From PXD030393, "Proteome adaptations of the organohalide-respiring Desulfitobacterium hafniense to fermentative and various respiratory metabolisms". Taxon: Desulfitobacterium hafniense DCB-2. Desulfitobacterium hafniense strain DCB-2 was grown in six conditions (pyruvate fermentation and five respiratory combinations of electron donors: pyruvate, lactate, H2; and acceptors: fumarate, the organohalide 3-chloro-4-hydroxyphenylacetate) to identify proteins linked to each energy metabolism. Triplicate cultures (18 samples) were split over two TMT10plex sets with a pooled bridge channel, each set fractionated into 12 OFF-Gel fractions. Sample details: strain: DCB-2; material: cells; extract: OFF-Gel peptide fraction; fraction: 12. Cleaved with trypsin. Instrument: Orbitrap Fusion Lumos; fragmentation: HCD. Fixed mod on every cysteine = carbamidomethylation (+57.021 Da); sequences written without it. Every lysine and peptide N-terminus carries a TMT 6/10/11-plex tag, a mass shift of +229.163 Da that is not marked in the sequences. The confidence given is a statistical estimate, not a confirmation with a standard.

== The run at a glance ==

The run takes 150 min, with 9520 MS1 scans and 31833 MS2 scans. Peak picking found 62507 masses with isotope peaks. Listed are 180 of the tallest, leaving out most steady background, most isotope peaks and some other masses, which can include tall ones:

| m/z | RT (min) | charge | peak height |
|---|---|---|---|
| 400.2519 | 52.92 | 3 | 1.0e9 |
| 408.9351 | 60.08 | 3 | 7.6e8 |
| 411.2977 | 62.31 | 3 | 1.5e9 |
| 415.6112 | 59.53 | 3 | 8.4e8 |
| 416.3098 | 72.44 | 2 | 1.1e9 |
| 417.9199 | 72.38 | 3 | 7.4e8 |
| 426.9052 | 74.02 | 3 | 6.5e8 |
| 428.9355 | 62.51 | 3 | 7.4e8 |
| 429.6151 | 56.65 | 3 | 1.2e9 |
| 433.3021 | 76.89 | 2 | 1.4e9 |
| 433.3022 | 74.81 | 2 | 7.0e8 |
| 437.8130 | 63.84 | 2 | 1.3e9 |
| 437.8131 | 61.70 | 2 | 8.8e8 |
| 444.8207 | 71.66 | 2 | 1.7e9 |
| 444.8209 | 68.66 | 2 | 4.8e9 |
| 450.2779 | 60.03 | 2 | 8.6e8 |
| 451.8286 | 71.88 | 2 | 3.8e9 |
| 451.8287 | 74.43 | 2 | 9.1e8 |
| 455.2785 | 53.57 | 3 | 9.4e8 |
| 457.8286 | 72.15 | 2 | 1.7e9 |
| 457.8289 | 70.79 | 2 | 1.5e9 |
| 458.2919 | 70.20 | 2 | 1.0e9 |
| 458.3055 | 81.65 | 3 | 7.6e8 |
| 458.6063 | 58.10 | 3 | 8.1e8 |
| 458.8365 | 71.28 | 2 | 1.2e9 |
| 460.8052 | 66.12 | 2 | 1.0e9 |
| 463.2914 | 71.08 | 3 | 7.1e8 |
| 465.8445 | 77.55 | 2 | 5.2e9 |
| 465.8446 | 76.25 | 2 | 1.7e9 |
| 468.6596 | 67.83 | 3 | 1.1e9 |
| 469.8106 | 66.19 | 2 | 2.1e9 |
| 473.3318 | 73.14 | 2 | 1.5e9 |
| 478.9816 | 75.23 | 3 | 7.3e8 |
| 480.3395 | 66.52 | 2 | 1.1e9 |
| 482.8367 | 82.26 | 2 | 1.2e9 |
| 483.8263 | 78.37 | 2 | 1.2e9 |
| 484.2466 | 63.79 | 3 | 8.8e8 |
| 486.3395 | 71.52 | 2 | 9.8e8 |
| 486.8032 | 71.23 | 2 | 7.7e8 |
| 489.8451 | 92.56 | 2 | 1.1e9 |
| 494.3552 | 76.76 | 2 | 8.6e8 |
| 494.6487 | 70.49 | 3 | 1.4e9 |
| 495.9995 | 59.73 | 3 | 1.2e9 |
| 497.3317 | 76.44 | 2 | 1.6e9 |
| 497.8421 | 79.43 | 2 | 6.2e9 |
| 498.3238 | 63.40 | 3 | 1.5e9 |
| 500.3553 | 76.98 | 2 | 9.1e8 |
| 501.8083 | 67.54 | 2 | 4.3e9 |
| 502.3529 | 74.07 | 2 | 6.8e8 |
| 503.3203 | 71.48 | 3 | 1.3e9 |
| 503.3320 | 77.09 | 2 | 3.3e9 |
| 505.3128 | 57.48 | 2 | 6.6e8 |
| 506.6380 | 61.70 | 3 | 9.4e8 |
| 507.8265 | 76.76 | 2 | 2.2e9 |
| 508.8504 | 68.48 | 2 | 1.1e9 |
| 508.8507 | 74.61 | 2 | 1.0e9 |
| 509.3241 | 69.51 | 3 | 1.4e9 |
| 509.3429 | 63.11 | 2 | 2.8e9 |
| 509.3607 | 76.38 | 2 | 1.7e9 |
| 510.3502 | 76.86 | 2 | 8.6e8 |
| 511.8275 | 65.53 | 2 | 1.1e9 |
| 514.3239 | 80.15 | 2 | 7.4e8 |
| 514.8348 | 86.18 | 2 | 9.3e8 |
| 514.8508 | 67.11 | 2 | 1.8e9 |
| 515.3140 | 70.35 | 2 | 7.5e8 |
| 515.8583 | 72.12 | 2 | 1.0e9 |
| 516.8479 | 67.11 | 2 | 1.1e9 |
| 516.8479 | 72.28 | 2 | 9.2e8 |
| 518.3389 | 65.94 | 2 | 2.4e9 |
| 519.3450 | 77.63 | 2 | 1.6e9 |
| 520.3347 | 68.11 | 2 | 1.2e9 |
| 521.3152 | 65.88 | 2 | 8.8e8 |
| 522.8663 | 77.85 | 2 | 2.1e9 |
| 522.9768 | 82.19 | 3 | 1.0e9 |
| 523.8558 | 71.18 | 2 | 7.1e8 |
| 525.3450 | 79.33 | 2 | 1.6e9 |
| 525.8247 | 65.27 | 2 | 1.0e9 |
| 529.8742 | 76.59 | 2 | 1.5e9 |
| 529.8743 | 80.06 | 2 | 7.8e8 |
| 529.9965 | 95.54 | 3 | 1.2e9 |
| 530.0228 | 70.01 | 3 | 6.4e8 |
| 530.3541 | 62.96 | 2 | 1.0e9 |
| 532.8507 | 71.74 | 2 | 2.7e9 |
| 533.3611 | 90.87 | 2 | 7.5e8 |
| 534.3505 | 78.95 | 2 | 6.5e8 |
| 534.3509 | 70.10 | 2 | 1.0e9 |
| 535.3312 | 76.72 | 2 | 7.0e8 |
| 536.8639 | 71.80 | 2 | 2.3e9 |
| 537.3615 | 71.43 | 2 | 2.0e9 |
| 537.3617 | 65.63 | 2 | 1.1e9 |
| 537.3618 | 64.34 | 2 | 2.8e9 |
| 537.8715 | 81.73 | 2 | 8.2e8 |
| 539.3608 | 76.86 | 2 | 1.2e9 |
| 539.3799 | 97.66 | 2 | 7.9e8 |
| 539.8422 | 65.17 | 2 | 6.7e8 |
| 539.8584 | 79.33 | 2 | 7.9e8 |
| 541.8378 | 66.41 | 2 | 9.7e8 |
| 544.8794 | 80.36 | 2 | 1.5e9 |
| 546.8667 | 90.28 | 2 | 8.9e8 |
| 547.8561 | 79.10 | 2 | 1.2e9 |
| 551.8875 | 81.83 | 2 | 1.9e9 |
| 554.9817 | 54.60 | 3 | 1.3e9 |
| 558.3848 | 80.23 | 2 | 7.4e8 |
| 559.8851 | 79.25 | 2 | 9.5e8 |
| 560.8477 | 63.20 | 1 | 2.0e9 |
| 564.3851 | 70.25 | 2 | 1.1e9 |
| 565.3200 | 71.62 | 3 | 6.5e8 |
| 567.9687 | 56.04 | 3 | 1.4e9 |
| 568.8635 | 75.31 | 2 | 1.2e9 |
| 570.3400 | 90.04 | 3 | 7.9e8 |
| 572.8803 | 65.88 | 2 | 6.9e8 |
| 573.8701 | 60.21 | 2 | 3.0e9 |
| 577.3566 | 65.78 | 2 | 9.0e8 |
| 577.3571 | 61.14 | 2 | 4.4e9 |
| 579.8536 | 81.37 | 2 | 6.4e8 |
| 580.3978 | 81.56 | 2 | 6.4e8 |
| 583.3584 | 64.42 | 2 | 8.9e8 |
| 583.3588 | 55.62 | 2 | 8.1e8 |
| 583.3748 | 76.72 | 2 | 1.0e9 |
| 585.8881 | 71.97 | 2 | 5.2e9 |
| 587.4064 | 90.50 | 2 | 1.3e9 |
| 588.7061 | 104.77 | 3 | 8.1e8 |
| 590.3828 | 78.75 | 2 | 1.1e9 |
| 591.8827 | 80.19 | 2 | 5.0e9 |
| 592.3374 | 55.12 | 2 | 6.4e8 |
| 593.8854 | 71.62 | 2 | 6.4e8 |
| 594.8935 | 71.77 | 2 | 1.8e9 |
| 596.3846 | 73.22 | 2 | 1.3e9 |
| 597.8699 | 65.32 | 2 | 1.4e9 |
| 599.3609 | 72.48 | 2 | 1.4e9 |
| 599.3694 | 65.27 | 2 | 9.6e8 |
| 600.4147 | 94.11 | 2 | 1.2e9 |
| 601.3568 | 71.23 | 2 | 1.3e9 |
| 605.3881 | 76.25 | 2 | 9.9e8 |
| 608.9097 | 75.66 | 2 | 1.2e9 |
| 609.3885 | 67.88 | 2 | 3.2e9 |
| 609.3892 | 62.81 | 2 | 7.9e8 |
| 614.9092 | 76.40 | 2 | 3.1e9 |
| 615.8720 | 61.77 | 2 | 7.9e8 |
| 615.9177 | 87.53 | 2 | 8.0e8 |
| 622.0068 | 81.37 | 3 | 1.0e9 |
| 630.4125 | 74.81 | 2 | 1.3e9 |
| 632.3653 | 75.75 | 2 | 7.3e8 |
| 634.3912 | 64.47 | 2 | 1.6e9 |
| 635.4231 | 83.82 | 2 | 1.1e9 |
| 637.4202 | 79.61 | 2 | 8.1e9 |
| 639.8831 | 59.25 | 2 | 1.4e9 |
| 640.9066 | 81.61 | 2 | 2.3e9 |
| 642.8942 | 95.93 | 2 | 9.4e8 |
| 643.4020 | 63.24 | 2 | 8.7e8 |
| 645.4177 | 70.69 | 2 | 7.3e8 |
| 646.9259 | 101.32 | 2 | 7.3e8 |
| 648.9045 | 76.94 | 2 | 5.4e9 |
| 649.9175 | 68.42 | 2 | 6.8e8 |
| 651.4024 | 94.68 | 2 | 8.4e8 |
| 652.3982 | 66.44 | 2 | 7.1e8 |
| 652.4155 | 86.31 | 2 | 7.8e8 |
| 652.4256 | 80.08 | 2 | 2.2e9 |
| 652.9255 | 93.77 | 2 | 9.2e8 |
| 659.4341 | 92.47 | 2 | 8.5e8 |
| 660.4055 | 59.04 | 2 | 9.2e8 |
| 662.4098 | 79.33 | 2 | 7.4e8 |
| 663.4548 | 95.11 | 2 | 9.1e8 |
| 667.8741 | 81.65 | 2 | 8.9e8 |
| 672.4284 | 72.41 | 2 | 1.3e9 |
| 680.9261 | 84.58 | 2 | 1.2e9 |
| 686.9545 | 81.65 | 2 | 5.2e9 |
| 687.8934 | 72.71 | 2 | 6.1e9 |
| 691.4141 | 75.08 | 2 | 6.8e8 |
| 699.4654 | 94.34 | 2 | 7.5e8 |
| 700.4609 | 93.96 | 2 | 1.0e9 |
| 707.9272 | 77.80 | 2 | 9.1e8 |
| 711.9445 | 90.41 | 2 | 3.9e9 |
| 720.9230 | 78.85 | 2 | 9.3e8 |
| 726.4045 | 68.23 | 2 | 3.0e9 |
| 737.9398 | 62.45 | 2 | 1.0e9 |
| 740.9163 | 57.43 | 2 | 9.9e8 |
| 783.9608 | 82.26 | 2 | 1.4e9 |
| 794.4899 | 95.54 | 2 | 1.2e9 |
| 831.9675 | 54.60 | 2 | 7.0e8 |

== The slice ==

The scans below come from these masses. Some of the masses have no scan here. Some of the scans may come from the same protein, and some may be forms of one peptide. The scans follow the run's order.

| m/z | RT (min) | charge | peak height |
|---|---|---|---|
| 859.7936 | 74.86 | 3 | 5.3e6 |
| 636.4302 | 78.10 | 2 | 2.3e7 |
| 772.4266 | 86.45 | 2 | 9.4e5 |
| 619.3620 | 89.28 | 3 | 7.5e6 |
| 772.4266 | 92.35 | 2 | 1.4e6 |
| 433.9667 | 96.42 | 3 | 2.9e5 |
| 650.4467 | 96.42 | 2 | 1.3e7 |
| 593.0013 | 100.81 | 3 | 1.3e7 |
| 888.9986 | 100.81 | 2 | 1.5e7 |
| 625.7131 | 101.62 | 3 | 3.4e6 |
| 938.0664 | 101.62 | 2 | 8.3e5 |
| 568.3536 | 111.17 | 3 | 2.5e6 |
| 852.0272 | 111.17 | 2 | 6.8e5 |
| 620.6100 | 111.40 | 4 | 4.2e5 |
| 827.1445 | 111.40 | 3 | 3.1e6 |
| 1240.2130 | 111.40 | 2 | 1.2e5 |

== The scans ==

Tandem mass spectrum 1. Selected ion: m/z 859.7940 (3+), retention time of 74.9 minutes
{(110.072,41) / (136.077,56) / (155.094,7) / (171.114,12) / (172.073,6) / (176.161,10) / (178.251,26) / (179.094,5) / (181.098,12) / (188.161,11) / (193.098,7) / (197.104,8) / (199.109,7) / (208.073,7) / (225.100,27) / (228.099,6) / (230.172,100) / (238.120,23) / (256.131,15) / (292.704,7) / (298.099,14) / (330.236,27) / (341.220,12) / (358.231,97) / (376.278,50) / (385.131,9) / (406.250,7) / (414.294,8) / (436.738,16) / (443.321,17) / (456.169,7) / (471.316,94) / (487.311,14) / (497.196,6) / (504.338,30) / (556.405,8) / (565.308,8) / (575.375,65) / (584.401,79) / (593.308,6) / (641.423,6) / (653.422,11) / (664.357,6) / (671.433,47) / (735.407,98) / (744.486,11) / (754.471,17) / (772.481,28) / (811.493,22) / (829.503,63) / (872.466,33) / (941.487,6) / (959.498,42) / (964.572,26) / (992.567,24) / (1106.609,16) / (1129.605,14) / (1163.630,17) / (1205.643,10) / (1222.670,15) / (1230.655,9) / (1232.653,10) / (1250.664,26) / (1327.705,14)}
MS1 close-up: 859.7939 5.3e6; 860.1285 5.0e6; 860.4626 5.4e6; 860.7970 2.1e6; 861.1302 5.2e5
Peak annotations:
376.28,y1 +K
504.34,y2 +Q
575.38,y3 +A
735.41,y4 +C
872.47,y5 +H
436.74,y5 2+
959.50,y6 +S
1129.61,y8 +GL
565.31,y8 2+
1230.66,y9 +T
1327.71,y10 +P
664.36,y10 2+
358.23,b1 +Q
471.32,b2 +I
584.40,b3 +L
671.43,b4 +S
772.48,b5 +T
829.50,b6 +G
992.57,b7 +Y
1106.61,b8 +N
1163.63,b9 +G
1250.66,b10 +S
487.31,y2-NH3
941.49,y6-H2O
653.42,b4-H2O
754.47,b5-H2O
811.49,b6-H2O
1232.65,b10-H2O
330.24,a1
443.32,a2
556.41,a3
744.49,a5
964.57,a7
1222.67,a10
171.11,GL internal
172.07,NG internal
181.10,PT-H2O internal
197.10,SH-CO internal
199.11,PT internal
225.10,SH internal
238.12,PTG-H2O internal
256.13,PTG internal
298.10,HC internal
385.13,SHC internal
456.17,SHCA internal
497.20,HCAQ internal
593.31,PTGLSH internal
110.07,imm. H
136.08,imm. Y
230.17,intact tag
Top hit: QILSTGYNGSPTGLSHCAQK
Confidence: 0.99
Alternative assignments: none found

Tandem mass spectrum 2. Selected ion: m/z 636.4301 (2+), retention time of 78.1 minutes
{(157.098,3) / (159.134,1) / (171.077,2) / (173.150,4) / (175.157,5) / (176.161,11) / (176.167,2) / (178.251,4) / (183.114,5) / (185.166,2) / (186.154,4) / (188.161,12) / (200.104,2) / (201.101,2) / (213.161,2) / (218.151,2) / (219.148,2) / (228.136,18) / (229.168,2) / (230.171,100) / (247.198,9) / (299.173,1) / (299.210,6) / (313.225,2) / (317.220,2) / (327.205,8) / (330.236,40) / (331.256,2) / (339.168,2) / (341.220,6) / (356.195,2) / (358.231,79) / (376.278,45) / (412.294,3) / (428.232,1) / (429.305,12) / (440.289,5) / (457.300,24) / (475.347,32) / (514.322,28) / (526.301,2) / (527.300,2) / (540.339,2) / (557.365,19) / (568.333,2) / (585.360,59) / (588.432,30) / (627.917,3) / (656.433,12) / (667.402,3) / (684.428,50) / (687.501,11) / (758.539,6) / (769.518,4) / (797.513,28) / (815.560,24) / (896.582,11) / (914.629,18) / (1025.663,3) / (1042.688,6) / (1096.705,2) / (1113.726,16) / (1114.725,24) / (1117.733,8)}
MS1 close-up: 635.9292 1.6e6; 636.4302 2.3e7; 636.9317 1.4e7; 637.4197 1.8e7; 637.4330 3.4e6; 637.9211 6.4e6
Peak annotations:
376.28,y1 +K
475.35,y2 +V
588.43,y3 +I
687.50,y4 +V
758.54,y5 +A
815.56,y6 +G
914.63,y7 +V
358.23,b1 +Q
457.30,b2 +V
514.32,b3 +G
585.36,b4 +A
684.43,b5 +V
797.51,b6 +I
896.58,b7 +V
568.33,b4-NH3
667.40,b5-NH3
330.24,a1
429.31,a2
557.37,a4
656.43,a5
769.52,a6
627.92,parent-NH3 2+
157.10,VG internal
185.17,VI-CO internal
213.16,VI internal
228.14,VGA internal
327.21,VGAV internal
341.22,GAVI internal
230.17,intact tag
Top hit: QVGAVIVK
Confidence: 0.99
Alternative assignments: none found

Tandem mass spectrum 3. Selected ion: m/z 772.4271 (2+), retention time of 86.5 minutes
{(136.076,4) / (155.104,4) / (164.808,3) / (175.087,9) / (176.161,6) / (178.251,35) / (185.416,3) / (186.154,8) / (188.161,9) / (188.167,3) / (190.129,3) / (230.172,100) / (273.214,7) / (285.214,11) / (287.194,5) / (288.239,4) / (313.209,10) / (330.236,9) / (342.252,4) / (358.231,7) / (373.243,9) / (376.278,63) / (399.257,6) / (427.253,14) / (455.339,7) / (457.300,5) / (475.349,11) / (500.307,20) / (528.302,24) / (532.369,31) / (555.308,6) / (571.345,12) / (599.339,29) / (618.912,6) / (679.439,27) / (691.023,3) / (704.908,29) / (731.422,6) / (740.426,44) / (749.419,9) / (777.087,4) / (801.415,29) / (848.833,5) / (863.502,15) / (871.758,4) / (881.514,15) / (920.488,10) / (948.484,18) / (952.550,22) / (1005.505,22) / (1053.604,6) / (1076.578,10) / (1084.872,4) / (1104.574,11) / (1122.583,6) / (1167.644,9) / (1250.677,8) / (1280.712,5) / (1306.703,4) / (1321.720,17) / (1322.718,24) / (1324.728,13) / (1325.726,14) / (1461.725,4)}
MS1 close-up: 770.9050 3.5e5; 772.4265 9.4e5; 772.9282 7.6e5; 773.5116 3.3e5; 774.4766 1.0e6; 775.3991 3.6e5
Peak annotations:
376.28,y1 +K
475.35,y2 +V
532.37,y3 +G
679.44,y4 +F
881.51,y5 +W(+15.99)
952.55,y6 +A
1053.60,y7 +T
1167.64,y8 +N
427.25,b2-CH4SO
528.30,b3-CH4SO
599.34,b4-CH4SO
801.42,b5-CH4SO
948.48,b6-CH4SO
1005.51,b7-CH4SO
1104.57,b8-CH4SO
740.43,parent-CH4SO 2+
230.17,intact tag
Top hit: M(+15.99)NTAW(+15.99)FGVK
Confidence: 0.90
Alternative assignments: none found

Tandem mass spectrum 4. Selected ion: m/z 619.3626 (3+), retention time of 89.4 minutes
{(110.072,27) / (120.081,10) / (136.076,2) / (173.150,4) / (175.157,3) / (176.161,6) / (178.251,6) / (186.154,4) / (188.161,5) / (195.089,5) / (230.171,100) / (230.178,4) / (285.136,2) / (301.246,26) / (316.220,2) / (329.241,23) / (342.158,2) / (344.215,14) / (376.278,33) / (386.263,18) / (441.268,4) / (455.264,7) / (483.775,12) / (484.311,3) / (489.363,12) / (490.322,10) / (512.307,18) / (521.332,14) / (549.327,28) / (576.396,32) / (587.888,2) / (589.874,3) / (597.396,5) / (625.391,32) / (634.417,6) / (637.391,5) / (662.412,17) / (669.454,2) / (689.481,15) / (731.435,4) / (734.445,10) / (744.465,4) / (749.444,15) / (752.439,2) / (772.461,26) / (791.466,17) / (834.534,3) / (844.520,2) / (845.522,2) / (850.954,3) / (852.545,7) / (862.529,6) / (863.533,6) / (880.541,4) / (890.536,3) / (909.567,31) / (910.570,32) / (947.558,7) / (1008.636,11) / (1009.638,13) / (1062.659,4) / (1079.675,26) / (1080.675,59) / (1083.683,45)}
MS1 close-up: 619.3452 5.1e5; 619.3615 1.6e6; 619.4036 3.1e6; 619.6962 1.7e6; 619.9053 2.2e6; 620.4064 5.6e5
Peak annotations:
376.28,y1 +K
490.32,y2 +N
637.39,y3 +F
734.45,y4 +P
791.47,y5 +G
890.54,y6 +V
947.56,y7 +G
344.22,b1 +N
441.27,b2 +P
512.31,b3 +A
625.39,b4 +L
772.46,b5 +F
455.26,b6 2+ +H
483.78,b7 2+ +G
316.22,a1
484.31,a3
597.40,a4
744.47,a5
342.16,FHG internal
110.07,imm. H
120.08,imm. F
230.17,intact tag
Top hit: NPALFHGVGPFNK
Confidence: 0.99
Alternative assignments: none found
Further peaks fit a co-eluting peptide: VGYISLK (2+), giving b2 386.26, y2 489.36, b3 549.33, y3 576.40, b4 662.41, y4 689.48, b5 749.44, y5 852.55, b6 862.53, y6 909.57

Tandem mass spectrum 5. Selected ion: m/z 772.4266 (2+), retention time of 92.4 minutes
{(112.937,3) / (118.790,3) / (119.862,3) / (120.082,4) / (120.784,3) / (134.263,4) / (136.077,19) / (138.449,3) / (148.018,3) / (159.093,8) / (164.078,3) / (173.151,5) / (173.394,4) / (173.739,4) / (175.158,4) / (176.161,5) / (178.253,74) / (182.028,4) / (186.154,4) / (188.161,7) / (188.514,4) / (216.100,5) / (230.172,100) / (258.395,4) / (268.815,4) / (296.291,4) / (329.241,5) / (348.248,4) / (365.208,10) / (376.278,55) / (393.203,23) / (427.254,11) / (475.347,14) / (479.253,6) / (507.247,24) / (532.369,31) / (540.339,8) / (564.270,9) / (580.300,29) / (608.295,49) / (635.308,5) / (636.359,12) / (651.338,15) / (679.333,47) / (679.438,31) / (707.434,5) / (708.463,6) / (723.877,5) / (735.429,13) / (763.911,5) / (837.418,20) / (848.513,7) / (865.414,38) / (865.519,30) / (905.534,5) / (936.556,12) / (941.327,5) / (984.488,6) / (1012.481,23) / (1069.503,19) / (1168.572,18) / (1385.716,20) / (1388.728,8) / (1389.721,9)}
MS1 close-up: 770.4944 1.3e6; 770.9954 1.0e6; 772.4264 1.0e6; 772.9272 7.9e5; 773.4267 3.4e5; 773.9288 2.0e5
Same precursor as scan 3, but 6 min later. A modification may sit on another residue here, which would move the fragments between the two sites. Shared peaks include scan 3's y1, y2, y3 and y4.
Peak annotations:
376.28,y1 +K
475.35,y2 +V
532.37,y3 +G
679.44,y4 +F
865.52,y5 +W
936.56,y6 +A
393.20,b1 +M(+31.99)
507.25,b2 +N
608.30,b3 +T
679.33,b4 +A
865.41,b5 +W
1012.48,b6 +F
1069.50,b7 +G
1168.57,b8 +V
365.21,a1
479.25,a2
580.30,a3
651.34,a4
837.42,a5
984.49,a6
763.91,parent-NH3 2+
216.10,NT internal
120.08,imm. F
159.09,imm. W
230.17,intact tag
Top hit: M(+31.99)NTAWFGVK
Confidence: 0.90
Alternative assignments: none found

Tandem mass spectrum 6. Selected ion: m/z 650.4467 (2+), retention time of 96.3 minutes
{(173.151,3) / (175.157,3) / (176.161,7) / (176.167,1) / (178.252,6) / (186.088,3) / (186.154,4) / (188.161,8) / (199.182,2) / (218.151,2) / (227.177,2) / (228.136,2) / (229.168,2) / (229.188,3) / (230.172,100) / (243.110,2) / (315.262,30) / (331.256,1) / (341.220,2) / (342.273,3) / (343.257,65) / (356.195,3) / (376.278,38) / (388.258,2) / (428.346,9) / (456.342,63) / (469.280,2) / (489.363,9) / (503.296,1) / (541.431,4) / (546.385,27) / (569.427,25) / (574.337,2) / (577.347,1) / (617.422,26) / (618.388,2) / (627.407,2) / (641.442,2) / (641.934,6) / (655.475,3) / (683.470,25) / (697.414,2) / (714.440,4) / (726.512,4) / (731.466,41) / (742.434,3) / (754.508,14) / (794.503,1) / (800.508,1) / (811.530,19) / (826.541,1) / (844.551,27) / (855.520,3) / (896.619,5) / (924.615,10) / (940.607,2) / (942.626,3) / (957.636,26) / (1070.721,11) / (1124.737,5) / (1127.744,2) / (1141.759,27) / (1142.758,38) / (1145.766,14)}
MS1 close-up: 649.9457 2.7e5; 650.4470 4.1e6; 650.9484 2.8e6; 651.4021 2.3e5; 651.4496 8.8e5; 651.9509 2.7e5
Peak annotations:
376.28,y1 +K
489.36,y2 +I
546.39,y3 +G
617.42,y4 +A
731.47,y5 +N
844.55,y6 +I
957.64,y7 +L
343.26,b1 +L
456.34,b2 +L
569.43,b3 +I
683.47,b4 +N
754.51,b5 +A
811.53,b6 +G
924.62,b7 +I
714.44,y5-NH3
940.61,y7-NH3
794.50,b6-NH3
315.26,a1
428.35,a2
541.43,a3
655.48,a4
726.51,a5
896.62,a7
641.44,parent-H2O 2+
641.93,parent-NH3 2+
186.09,NA internal
199.18,LI-CO internal
227.18,LI internal
228.14,IN internal
243.11,NAG internal
341.22,LIN internal
356.20,INAG internal
230.17,intact tag
Top hit: LLINAGIK
Confidence: 0.99
Alternative assignments: none found

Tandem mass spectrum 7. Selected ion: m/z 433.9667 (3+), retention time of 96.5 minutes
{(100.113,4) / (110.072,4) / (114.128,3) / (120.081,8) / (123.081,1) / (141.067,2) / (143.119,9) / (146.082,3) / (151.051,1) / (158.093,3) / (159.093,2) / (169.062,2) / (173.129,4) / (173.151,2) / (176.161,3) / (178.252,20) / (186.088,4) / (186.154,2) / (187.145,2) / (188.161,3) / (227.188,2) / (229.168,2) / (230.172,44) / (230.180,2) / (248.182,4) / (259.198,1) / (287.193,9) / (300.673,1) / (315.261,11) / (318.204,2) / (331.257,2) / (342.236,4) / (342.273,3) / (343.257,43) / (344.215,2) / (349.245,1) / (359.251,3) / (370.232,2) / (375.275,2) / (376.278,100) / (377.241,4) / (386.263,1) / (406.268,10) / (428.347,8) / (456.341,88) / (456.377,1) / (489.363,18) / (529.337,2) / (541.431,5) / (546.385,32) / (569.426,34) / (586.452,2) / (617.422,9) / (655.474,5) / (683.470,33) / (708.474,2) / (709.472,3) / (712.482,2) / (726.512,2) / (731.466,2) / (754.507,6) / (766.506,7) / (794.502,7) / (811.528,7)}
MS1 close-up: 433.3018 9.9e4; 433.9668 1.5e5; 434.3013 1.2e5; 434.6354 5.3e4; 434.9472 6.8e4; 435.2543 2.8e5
Same neutral mass as scan 6, in a different charge state and at about the same time. Recurring here: that scan's b4, b5, b6, y1, y2, y3, y4 and y5.
Peak annotations:
376.28,y1 +K
489.36,y2 +I
546.39,y3 +G
617.42,y4 +A
731.47,y5 +N
343.26,b1 +L
456.34,b2 +L
569.43,b3 +I
683.47,b4 +N
754.51,b5 +A
811.53,b6 +G
359.25,y1-NH3
794.50,b6-NH3
315.26,a1
428.35,a2
541.43,a3
655.47,a4
726.51,a5
158.09,NA-CO internal
186.09,NA internal
230.17,intact tag
Top hit: LLINAGIK
Confidence: 0.99
Alternative assignments: none found

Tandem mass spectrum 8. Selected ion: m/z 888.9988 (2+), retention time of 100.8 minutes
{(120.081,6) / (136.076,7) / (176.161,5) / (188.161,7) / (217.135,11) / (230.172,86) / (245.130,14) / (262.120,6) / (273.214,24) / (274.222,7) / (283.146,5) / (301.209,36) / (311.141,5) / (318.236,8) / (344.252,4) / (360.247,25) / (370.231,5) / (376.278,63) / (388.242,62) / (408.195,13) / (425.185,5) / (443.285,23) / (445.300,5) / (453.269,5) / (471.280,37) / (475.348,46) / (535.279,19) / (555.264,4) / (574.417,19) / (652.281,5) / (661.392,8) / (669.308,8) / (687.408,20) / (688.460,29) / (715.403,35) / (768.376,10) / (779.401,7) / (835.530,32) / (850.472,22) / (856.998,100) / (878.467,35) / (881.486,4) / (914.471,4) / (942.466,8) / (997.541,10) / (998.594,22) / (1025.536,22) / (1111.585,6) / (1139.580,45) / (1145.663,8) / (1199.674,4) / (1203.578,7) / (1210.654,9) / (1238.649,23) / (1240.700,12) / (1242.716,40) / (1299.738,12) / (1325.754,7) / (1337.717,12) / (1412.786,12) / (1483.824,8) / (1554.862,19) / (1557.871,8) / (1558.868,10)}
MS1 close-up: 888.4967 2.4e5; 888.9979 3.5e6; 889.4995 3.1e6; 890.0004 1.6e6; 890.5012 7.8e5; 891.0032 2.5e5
Peak annotations:
376.28,y1 +K
475.35,y2 +V
574.42,y3 +V
688.46,y4 +N
835.53,y5 +F
998.59,y6 +Y
1145.66,y7 +F
1242.72,y8 +P
301.21,b1 +A
388.24,b2 +S
535.28,b3 +M(+15.99)
779.40,b5 +PF
942.47,b6 +Y
1203.58,b8 +FN
1325.75,y9-CH4SO
1412.79,y10-CH4SO
370.23,b2-H2O
471.28,b3-CH4SO
715.40,b5-CH4SO
878.47,b6-CH4SO
1025.54,b7-CH4SO
1139.58,b8-CH4SO
1238.65,b9-CH4SO
1337.72,b10-CH4SO
273.21,a1
360.25,a2
914.47,a6
857.00,parent-CH4SO 2+
408.20,PFY internal
425.19,YFN internal
555.26,PFYF internal
669.31,PFYFN internal
768.38,PFYFNV internal
120.08,imm. F
136.08,imm. Y
230.17,intact tag
Top hit: ASM(+15.99)PFYFNVVK
Confidence: 0.99
Alternative assignments: none found

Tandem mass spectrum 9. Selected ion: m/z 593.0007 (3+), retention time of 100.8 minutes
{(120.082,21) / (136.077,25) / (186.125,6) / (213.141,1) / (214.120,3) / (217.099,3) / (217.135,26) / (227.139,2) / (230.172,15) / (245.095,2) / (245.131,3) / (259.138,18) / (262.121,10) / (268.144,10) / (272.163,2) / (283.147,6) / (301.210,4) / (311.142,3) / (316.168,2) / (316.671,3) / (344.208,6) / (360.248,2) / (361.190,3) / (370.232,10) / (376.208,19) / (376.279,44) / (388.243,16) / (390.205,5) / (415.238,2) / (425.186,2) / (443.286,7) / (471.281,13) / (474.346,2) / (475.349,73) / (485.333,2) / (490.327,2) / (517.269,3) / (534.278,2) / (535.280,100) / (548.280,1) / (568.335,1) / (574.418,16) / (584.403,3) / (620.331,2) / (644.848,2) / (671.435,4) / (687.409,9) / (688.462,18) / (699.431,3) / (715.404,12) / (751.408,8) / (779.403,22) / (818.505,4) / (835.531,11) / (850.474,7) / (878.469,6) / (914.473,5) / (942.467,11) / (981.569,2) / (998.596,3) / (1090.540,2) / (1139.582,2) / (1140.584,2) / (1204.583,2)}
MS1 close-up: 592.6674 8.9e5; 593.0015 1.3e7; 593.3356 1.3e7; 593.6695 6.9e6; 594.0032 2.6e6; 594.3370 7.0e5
Same neutral mass as scan 8, in a different charge state and at about the same time. Recurring here: scan 8's b5, b6, y1, y2, y3, y4, y5 and y6.
Peak annotations:
376.28,y1 +K
475.35,y2 +V
574.42,y3 +V
688.46,y4 +N
835.53,y5 +F
998.60,y6 +Y
301.21,b1 +A
388.24,b2 +S
535.28,b3 +M(+15.99)
779.40,b5 +PF
942.47,b6 +Y
671.44,y4-NH3
818.51,y5-NH3
981.57,y6-NH3
370.23,b2-H2O
471.28,b3-CH4SO
517.27,b3-H2O
568.34,b4-CH4SO
715.40,b5-CH4SO
878.47,b6-CH4SO
1139.58,b8-CH4SO
360.25,a2
751.41,a5
914.47,a6
186.13,NV-CO internal
214.12,NV internal
217.14,PF-CO internal
245.13,PF internal
262.12,FN internal
283.15,FY-CO internal
311.14,FY internal
361.19,FNV internal
425.19,YFN internal
120.08,imm. F
136.08,imm. Y
230.17,intact tag
1140.58,b8-CH4SO iso1
Top hit: ASM(+15.99)PFYFNVVK
Confidence: 0.99
Alternative assignments: none found

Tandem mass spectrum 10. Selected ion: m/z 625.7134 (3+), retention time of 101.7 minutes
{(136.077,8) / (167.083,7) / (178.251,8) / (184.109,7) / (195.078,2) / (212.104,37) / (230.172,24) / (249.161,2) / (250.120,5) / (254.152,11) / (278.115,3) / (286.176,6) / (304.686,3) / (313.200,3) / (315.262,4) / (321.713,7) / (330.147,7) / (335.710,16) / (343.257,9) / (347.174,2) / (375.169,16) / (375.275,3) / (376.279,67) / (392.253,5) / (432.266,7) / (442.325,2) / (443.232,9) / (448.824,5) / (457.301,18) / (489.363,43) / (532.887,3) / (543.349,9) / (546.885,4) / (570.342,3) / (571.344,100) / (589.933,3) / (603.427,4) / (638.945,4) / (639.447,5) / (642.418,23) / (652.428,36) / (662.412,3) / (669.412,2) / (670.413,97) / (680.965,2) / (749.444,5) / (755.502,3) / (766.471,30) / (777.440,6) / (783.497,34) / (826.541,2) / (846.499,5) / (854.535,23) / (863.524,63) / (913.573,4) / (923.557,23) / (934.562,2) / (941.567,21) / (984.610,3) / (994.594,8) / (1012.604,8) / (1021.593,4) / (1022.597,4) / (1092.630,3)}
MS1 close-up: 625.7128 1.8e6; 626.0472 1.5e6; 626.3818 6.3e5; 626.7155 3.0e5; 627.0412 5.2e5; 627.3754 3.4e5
Peak annotations:
376.28,y1 +K
489.36,y2 +I
652.43,y3 +Y
766.47,y4 +N
863.52,y5 +P
432.27,y5 2+
934.56,y6 +A
1021.59,y7 +S
1092.63,y8 +A
343.26,b1 +I
457.30,b2 +N
571.34,b3 +N
670.41,b4 +V
783.50,b5 +L
854.54,b6 +A
941.57,b7 +S
1012.60,b8 +A
749.44,y4-NH3
846.50,y5-NH3
923.56,b7-H2O
994.59,b8-H2O
315.26,a1
543.35,a3
642.42,a4
755.50,a5
826.54,a6
913.57,a7
984.61,a8
184.11,PN-CO internal
212.10,PN internal
250.12,NY-CO internal
278.12,NY internal
375.17,PNY internal
136.08,imm. Y
230.17,intact tag
1022.60,y7 iso1
Top hit: INNVLASAPNYIK
Confidence: 0.99
Alternative assignments: none found

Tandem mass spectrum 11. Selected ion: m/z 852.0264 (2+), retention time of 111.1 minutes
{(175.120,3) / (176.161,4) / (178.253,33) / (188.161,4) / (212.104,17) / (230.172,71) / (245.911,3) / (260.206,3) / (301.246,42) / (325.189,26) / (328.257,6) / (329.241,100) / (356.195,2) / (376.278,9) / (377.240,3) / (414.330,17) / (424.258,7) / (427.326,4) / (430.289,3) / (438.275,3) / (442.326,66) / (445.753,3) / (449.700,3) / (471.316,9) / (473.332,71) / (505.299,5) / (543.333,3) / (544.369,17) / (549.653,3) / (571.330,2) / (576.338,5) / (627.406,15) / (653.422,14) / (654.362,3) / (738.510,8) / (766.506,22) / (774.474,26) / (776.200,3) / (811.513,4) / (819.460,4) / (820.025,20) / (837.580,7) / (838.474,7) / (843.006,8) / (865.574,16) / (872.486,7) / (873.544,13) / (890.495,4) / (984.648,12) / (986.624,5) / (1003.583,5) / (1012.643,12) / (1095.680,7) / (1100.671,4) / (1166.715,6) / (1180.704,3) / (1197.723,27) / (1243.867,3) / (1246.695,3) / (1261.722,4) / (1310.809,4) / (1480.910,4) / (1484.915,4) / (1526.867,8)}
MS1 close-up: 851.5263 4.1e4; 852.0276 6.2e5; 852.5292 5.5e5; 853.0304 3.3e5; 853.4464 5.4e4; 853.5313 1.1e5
Peak annotations:
376.28,y1 +K
473.33,y2 +P
544.37,y3 +A
838.47,y5 +FM(+15.99)
1261.72,y9
329.24,b1 +V
442.33,b2 +I
653.42,b4 +PN
766.51,b5 +L
865.57,b6 +V
1012.64,b7 +F
627.41,y4-CH4SO
774.47,y5-CH4SO
873.54,y6-CH4SO
986.62,y7-CH4SO
1100.67,y8-CH4SO
1197.72,y9-CH4SO
1310.81,y10-CH4SO
1095.68,b8-CH4SO
1166.72,b9-CH4SO
301.25,a1
414.33,a2
738.51,a5
837.58,a6
984.65,a7
820.03,parent-CH4SO 2+
212.10,PN internal
325.19,IPN internal
424.26,PNLV internal
438.28,IPNL internal
571.33,PNLVF internal
230.17,intact tag
Top hit: VIPNLVFM(+15.99)APK
Confidence: 0.99
Alternative assignments: none found

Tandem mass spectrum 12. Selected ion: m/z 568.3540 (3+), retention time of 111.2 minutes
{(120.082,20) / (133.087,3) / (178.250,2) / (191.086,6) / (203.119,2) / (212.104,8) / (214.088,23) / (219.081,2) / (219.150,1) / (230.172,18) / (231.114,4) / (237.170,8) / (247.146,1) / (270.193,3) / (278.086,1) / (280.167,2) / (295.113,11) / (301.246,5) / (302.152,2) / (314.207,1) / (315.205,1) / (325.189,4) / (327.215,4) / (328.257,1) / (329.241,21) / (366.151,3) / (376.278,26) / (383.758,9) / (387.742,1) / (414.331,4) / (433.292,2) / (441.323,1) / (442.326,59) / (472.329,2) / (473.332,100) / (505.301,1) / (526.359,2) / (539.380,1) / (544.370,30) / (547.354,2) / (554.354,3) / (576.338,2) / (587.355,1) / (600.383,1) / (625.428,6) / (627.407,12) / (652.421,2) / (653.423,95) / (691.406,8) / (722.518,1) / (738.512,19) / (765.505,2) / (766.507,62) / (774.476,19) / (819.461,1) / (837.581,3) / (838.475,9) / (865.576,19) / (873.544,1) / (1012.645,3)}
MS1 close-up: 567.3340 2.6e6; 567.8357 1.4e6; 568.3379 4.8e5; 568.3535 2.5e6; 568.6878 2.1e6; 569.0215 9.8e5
The same neutral mass as scan 11, at another charge and at about the same time. Recurring here: scan 11's b4, b5, b6, b7, y1, y2, y3 and y5.
Peak annotations:
376.28,y1 +K
473.33,y2 +P
237.17,y2 2+
544.37,y3 +A
691.41,y4 +M(+15.99)
838.48,y5 +F
329.24,b1 +V
442.33,b2 +I
539.38,b3 +P
653.42,b4 +N
766.51,b5 +L
865.58,b6 +V
1012.65,b7 +F
526.36,y3-H2O
627.41,y4-CH4SO
774.48,y5-CH4SO
873.54,y6-CH4SO
301.25,a1
414.33,a2
625.43,a4
738.51,a5
837.58,a6
191.09,M(+15.99)A-CO internal
212.10,PN internal
219.08,M(+15.99)A internal
219.15,VF-CO internal
247.15,VF internal
295.11,FM(+15.99) internal
325.19,IPN internal
366.15,FM(+15.99)A internal
120.08,imm. F
230.17,intact tag
Top hit: VIPNLVFM(+15.99)APK
Confidence: 0.99
Alternative assignments: none found

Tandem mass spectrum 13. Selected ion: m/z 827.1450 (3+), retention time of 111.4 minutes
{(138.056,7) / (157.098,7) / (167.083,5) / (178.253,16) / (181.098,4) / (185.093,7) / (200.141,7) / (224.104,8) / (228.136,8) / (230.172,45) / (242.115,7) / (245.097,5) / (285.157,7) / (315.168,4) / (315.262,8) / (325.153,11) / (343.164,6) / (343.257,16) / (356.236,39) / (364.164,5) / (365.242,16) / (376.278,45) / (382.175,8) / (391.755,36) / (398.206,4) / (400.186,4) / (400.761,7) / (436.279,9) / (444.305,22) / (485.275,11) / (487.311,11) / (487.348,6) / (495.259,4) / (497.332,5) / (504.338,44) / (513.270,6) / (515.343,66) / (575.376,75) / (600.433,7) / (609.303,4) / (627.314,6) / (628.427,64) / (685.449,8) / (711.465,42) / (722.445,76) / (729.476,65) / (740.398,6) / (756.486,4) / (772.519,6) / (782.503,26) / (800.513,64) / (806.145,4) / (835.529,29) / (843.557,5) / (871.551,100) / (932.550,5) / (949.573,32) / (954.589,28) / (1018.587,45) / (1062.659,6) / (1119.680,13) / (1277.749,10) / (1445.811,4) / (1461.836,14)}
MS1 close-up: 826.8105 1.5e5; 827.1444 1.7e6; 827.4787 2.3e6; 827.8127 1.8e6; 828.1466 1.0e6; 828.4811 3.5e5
Peak annotations:
376.28,y1 +K
504.34,y2 +Q
575.38,y3 +A
722.45,y4 +F
835.53,y5 +L
949.57,y6 +N
1062.66,y7 +L
1119.68,y8 +G
1277.75,y10 +GT
1461.84,y12 +PS
343.26,b1 +I
444.31,b2 +T
515.34,b3 +A
628.43,b4 +I
729.48,b5 +T
800.51,b6 +A
871.55,b7 +A
1018.59,b8 +M(+15.99)
487.31,y2-NH3
932.55,y6-NH3
497.33,b3-H2O
711.47,b5-H2O
782.50,b6-H2O
954.59,b8-CH4SO
315.26,a1
487.35,a3
600.43,a4
772.52,a6
843.56,a7
157.10,PS-CO internal
167.08,PS-H2O internal
185.09,PS internal
200.14,LN-CO internal
224.10,PSG-H2O internal
228.14,LN internal
242.12,PSG internal
245.10,M(+15.99)P internal
285.16,GLN internal
343.16,PSGT internal
400.19,PSGTG internal
513.27,PSGTGL internal
230.17,intact tag
Top hit: ITAITAAM(+15.99)PSGTGLNLFAQK
Confidence: 0.99
Alternative assignments: none found

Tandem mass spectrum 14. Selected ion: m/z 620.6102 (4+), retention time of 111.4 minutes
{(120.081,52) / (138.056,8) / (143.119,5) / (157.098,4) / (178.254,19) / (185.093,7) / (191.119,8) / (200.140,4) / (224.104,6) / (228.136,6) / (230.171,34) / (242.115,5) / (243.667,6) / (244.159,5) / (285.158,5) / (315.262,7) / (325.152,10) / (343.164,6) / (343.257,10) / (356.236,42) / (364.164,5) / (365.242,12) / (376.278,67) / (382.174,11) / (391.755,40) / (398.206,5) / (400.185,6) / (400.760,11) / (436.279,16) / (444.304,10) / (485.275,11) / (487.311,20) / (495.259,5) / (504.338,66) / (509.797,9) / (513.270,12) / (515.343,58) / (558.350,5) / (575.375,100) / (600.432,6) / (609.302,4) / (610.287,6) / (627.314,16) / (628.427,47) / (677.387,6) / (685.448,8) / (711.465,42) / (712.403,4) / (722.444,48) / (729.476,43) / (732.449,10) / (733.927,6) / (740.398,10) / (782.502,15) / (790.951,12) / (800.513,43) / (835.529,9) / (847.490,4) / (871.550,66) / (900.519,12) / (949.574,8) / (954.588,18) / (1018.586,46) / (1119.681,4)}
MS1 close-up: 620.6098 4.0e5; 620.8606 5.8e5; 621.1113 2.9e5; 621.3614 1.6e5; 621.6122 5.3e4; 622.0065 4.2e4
The same neutral mass as scan 13, at another charge and at about the same time. Recurring here: that scan's b8, y1, y2, y3, y4, y5, y6 and y8.
Peak annotations:
376.28,y1 +K
504.34,y2 +Q
575.38,y3 +A
722.44,y4 +F
835.53,y5 +L
949.57,y6 +N
1119.68,y8 +GL
343.26,b1 +I
444.30,b2 +T
515.34,b3 +A
628.43,b4 +I
729.48,b5 +T
800.51,b6 +A
871.55,b7 +A
1018.59,b8 +M(+15.99)
487.31,y2-NH3
244.16,y2-NH3 2+
558.35,y3-NH3
711.47,b5-H2O
782.50,b6-H2O
954.59,b8-CH4SO
315.26,a1
600.43,a4
157.10,PS-CO internal
185.09,PS internal
200.14,LN-CO internal
224.10,PSG-H2O internal
228.14,LN internal
242.12,PSG internal
285.16,GLN internal
343.16,PSGT internal
400.19,PSGTG internal
513.27,PSGTGL internal
120.08,imm. F
230.17,intact tag
Top hit: ITAITAAM(+15.99)PSGTGLNLFAQK
Confidence: 0.99
Alternative assignments: none found

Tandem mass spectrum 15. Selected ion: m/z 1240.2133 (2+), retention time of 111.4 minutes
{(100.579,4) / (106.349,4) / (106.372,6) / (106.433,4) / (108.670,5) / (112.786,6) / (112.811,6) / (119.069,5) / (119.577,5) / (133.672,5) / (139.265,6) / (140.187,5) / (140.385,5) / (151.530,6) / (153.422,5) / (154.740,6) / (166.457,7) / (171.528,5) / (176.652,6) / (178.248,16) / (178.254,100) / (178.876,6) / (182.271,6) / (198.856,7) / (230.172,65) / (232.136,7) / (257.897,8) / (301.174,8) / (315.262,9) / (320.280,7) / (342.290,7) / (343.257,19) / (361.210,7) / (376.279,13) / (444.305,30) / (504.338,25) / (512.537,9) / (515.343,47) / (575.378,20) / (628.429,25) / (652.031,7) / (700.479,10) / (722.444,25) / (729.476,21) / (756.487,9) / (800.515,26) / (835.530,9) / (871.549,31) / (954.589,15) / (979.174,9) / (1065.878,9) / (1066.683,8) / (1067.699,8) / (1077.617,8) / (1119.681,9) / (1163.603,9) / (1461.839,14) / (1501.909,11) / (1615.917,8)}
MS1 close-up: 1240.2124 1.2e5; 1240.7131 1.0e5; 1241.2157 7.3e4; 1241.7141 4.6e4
The same neutral mass as scan 14, at another charge and at about the same time. Shared peaks include that scan's b6, b7, y1, y2, y3, y4, y5 and y8.
Peak annotations:
376.28,y1 +K
504.34,y2 +Q
575.38,y3 +A
722.44,y4 +F
835.53,y5 +L
1119.68,y8 +GLN
1461.84,y12
343.26,b1 +I
444.31,b2 +T
515.34,b3 +A
628.43,b4 +I
729.48,b5 +T
800.52,b6 +A
871.55,b7 +A
1615.92,y14-CH4SO
954.59,b8-CH4SO
315.26,a1
230.17,intact tag
Top hit: ITAITAAM(+15.99)PSGTGLNLFAQK
Confidence: 0.99
Alternative assignments: none found

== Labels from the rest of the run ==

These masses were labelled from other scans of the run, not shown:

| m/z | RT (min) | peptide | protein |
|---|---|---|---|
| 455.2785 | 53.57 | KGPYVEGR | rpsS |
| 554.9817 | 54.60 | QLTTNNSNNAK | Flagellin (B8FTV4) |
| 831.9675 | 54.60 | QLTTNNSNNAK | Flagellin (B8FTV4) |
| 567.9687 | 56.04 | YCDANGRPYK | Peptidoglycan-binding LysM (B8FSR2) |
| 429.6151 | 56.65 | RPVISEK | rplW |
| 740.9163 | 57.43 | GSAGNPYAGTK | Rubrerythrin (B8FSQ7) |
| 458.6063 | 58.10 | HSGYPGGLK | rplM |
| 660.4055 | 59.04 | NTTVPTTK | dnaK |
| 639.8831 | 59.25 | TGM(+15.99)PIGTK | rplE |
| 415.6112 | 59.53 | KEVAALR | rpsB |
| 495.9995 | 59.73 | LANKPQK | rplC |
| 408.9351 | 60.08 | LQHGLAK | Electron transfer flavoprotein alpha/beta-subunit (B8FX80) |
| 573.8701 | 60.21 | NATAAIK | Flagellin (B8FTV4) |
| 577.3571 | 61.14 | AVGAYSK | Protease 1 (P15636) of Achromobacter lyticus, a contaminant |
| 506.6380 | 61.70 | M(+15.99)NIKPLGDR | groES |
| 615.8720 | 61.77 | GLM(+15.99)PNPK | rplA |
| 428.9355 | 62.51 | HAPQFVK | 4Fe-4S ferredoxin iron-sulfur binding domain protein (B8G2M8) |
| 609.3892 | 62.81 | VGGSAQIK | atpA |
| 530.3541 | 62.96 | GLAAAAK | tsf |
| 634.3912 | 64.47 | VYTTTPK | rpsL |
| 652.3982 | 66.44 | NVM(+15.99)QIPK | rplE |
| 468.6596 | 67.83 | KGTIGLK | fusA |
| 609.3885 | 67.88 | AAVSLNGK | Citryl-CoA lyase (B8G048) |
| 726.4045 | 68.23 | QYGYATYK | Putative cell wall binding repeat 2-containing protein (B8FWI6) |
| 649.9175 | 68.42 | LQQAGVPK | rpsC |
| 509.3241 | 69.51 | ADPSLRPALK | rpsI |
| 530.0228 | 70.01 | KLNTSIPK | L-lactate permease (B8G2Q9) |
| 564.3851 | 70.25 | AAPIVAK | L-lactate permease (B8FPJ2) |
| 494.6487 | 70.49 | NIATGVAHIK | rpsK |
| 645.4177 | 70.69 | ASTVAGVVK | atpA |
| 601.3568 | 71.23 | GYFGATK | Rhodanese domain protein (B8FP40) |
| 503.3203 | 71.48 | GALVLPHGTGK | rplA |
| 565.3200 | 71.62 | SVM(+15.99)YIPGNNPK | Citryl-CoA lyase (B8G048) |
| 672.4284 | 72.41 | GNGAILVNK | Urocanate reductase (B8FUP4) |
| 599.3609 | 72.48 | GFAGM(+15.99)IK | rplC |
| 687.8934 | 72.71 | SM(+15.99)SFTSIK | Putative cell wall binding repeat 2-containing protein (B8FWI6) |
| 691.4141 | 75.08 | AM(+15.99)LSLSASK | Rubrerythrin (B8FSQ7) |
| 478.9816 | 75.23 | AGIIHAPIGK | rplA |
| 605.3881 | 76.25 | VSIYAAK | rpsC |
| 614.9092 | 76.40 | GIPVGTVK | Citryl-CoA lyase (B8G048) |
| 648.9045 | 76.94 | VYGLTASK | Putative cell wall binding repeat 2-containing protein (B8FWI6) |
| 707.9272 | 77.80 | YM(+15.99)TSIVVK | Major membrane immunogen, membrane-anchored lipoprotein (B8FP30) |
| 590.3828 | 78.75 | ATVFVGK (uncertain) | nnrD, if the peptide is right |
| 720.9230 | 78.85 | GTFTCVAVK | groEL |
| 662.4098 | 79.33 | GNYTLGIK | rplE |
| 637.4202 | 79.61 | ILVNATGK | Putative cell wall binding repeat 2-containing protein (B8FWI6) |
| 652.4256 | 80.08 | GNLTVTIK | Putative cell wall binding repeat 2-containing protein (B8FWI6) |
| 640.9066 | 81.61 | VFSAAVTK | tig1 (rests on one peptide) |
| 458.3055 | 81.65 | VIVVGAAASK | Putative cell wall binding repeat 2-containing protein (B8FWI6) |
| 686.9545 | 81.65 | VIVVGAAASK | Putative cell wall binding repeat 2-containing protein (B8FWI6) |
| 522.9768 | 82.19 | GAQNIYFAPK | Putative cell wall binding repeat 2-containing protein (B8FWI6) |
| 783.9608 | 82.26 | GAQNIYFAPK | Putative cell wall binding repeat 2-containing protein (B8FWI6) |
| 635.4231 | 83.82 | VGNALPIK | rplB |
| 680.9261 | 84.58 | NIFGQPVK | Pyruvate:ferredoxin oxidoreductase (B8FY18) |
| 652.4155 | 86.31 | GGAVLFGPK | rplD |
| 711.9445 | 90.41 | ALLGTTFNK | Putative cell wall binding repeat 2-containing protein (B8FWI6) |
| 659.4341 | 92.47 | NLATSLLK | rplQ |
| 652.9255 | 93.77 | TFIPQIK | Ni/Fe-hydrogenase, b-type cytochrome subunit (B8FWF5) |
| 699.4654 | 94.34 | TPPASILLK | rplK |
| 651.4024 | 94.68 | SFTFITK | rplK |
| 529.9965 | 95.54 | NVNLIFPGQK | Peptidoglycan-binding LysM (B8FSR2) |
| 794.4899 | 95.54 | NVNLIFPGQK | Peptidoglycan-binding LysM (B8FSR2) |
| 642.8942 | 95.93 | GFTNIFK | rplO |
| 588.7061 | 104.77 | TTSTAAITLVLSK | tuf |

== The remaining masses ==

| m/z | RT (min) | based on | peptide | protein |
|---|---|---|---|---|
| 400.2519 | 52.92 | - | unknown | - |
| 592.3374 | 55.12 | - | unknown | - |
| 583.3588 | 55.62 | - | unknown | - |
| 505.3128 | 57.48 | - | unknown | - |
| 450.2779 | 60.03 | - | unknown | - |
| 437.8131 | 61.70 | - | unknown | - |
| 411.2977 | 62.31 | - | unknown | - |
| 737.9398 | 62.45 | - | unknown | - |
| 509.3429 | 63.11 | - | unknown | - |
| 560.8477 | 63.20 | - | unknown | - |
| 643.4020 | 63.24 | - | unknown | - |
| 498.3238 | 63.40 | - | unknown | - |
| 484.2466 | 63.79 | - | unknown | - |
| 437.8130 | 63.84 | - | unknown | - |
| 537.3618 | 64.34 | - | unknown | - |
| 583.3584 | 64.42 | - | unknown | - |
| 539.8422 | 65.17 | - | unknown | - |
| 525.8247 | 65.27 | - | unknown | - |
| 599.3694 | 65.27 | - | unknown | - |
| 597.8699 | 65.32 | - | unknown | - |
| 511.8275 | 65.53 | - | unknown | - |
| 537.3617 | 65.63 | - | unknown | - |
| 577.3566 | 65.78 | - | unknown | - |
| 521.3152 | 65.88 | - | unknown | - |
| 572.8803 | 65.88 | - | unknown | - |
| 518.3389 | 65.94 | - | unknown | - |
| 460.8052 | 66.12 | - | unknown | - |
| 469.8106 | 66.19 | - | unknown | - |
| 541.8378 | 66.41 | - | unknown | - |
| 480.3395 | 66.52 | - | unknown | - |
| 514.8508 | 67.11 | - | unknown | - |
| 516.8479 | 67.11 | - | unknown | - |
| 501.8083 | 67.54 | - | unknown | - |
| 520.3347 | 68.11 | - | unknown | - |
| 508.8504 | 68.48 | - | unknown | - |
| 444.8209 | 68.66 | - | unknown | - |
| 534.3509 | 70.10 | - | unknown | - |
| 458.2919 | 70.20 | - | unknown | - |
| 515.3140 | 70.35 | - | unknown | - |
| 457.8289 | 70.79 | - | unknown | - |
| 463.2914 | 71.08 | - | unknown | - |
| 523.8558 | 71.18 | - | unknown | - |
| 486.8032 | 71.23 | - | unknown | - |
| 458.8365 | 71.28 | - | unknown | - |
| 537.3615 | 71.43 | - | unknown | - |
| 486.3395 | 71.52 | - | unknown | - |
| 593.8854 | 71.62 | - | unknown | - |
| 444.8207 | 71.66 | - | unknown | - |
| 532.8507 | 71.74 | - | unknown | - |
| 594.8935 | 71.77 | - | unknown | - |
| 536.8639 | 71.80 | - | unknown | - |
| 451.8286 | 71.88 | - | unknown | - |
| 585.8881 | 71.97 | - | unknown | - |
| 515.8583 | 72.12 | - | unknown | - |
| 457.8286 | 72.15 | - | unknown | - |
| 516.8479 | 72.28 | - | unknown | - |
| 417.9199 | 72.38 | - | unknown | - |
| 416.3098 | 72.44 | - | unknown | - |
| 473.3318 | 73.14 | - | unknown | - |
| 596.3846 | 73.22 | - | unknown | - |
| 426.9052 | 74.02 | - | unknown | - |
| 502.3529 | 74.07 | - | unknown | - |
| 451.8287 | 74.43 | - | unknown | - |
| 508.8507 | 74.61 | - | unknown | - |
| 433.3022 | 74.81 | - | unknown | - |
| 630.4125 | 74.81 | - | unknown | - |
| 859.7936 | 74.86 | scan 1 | QILSTGYNGSPTGLSHCAQK | CMP/dCMP deaminase zinc-binding (B8FZ67) |
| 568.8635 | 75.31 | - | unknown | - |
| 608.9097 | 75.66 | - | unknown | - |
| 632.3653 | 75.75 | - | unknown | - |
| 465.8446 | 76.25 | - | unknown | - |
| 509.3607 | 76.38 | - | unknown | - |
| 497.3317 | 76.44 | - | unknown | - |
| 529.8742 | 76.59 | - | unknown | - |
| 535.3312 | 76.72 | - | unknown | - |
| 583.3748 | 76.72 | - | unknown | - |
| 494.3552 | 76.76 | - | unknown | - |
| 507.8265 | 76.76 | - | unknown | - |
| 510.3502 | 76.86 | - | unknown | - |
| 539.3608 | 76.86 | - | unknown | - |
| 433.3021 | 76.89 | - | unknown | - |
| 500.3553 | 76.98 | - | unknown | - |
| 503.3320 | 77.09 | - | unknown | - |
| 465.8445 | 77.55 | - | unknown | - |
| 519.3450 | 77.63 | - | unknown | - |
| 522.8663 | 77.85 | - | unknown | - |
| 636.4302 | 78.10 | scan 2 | QVGAVIVK | CMP/dCMP deaminase zinc-binding (B8FZ67) |
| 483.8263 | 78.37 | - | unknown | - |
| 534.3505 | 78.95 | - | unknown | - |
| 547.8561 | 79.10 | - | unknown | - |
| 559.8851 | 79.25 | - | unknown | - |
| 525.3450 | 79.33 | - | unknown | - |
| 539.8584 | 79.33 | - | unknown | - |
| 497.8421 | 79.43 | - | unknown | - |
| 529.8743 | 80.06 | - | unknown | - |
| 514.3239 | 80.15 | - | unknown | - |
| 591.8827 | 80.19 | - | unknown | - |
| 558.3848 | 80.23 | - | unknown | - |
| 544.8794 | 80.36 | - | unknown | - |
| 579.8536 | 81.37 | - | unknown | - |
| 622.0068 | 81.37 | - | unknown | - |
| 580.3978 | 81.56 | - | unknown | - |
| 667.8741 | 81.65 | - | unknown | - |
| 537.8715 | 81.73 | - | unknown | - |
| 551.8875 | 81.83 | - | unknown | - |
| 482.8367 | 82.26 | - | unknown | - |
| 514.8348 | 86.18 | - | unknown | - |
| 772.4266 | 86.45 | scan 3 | M(+15.99)NTAW(+15.99)FGVK | secD |
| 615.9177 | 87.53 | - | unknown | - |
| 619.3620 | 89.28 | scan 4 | NPALFHGVGPFNK | dxs |
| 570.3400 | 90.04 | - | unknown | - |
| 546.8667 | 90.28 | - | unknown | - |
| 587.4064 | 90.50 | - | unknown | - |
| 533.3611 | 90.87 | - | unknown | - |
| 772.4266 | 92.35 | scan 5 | M(+31.99)NTAWFGVK | secD |
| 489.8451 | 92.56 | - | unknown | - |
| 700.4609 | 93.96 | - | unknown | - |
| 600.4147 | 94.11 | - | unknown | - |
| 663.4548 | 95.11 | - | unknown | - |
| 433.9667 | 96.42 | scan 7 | LLINAGIK | CMP/dCMP deaminase zinc-binding (B8FZ67) |
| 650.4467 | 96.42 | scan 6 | LLINAGIK | CMP/dCMP deaminase zinc-binding (B8FZ67) |
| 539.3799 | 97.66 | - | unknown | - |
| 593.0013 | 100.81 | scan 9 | ASM(+15.99)PFYFNVVK | secD |
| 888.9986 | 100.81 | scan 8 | ASM(+15.99)PFYFNVVK | secD |
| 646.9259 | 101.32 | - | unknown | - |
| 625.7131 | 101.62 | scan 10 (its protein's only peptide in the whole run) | INNVLASAPNYIK | OmpA/MotB domain protein (B8FTW5) (rests on one peptide) |
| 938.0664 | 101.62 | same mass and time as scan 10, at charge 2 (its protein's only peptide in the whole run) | INNVLASAPNYIK | OmpA/MotB domain protein (B8FTW5) (rests on one peptide) |
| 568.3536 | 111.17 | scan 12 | VIPNLVFM(+15.99)APK | dxs |
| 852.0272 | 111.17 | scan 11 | VIPNLVFM(+15.99)APK | dxs |
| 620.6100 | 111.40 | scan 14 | ITAITAAM(+15.99)PSGTGLNLFAQK | dxs |
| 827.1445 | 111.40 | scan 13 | ITAITAAM(+15.99)PSGTGLNLFAQK | dxs |
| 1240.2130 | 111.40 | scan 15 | ITAITAAM(+15.99)PSGTGLNLFAQK | dxs |

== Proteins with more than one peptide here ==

- Scans 1, 2, 6 and 7: 3 peptides of CMP/dCMP deaminase zinc-binding (Dhaf_4824, B8FZ67). These scans cover residues 30-37, 40-59 and 115-122 of its 155 residues.
- Scans 3, 5, 8 and 9: 2 peptides of Multifunctional fusion protein (secD, B8FQU8). These scans cover residues 398-406 and 433-443 of its 735 residues.
- Scans 4, 11, 12, 13, 14 and 15: 3 peptides of 1-deoxy-D-xylulose-5-phosphate synthase (dxs, B8FQ45). These scans cover residues 291-303, 335-354 and 438-448 of its 631 residues.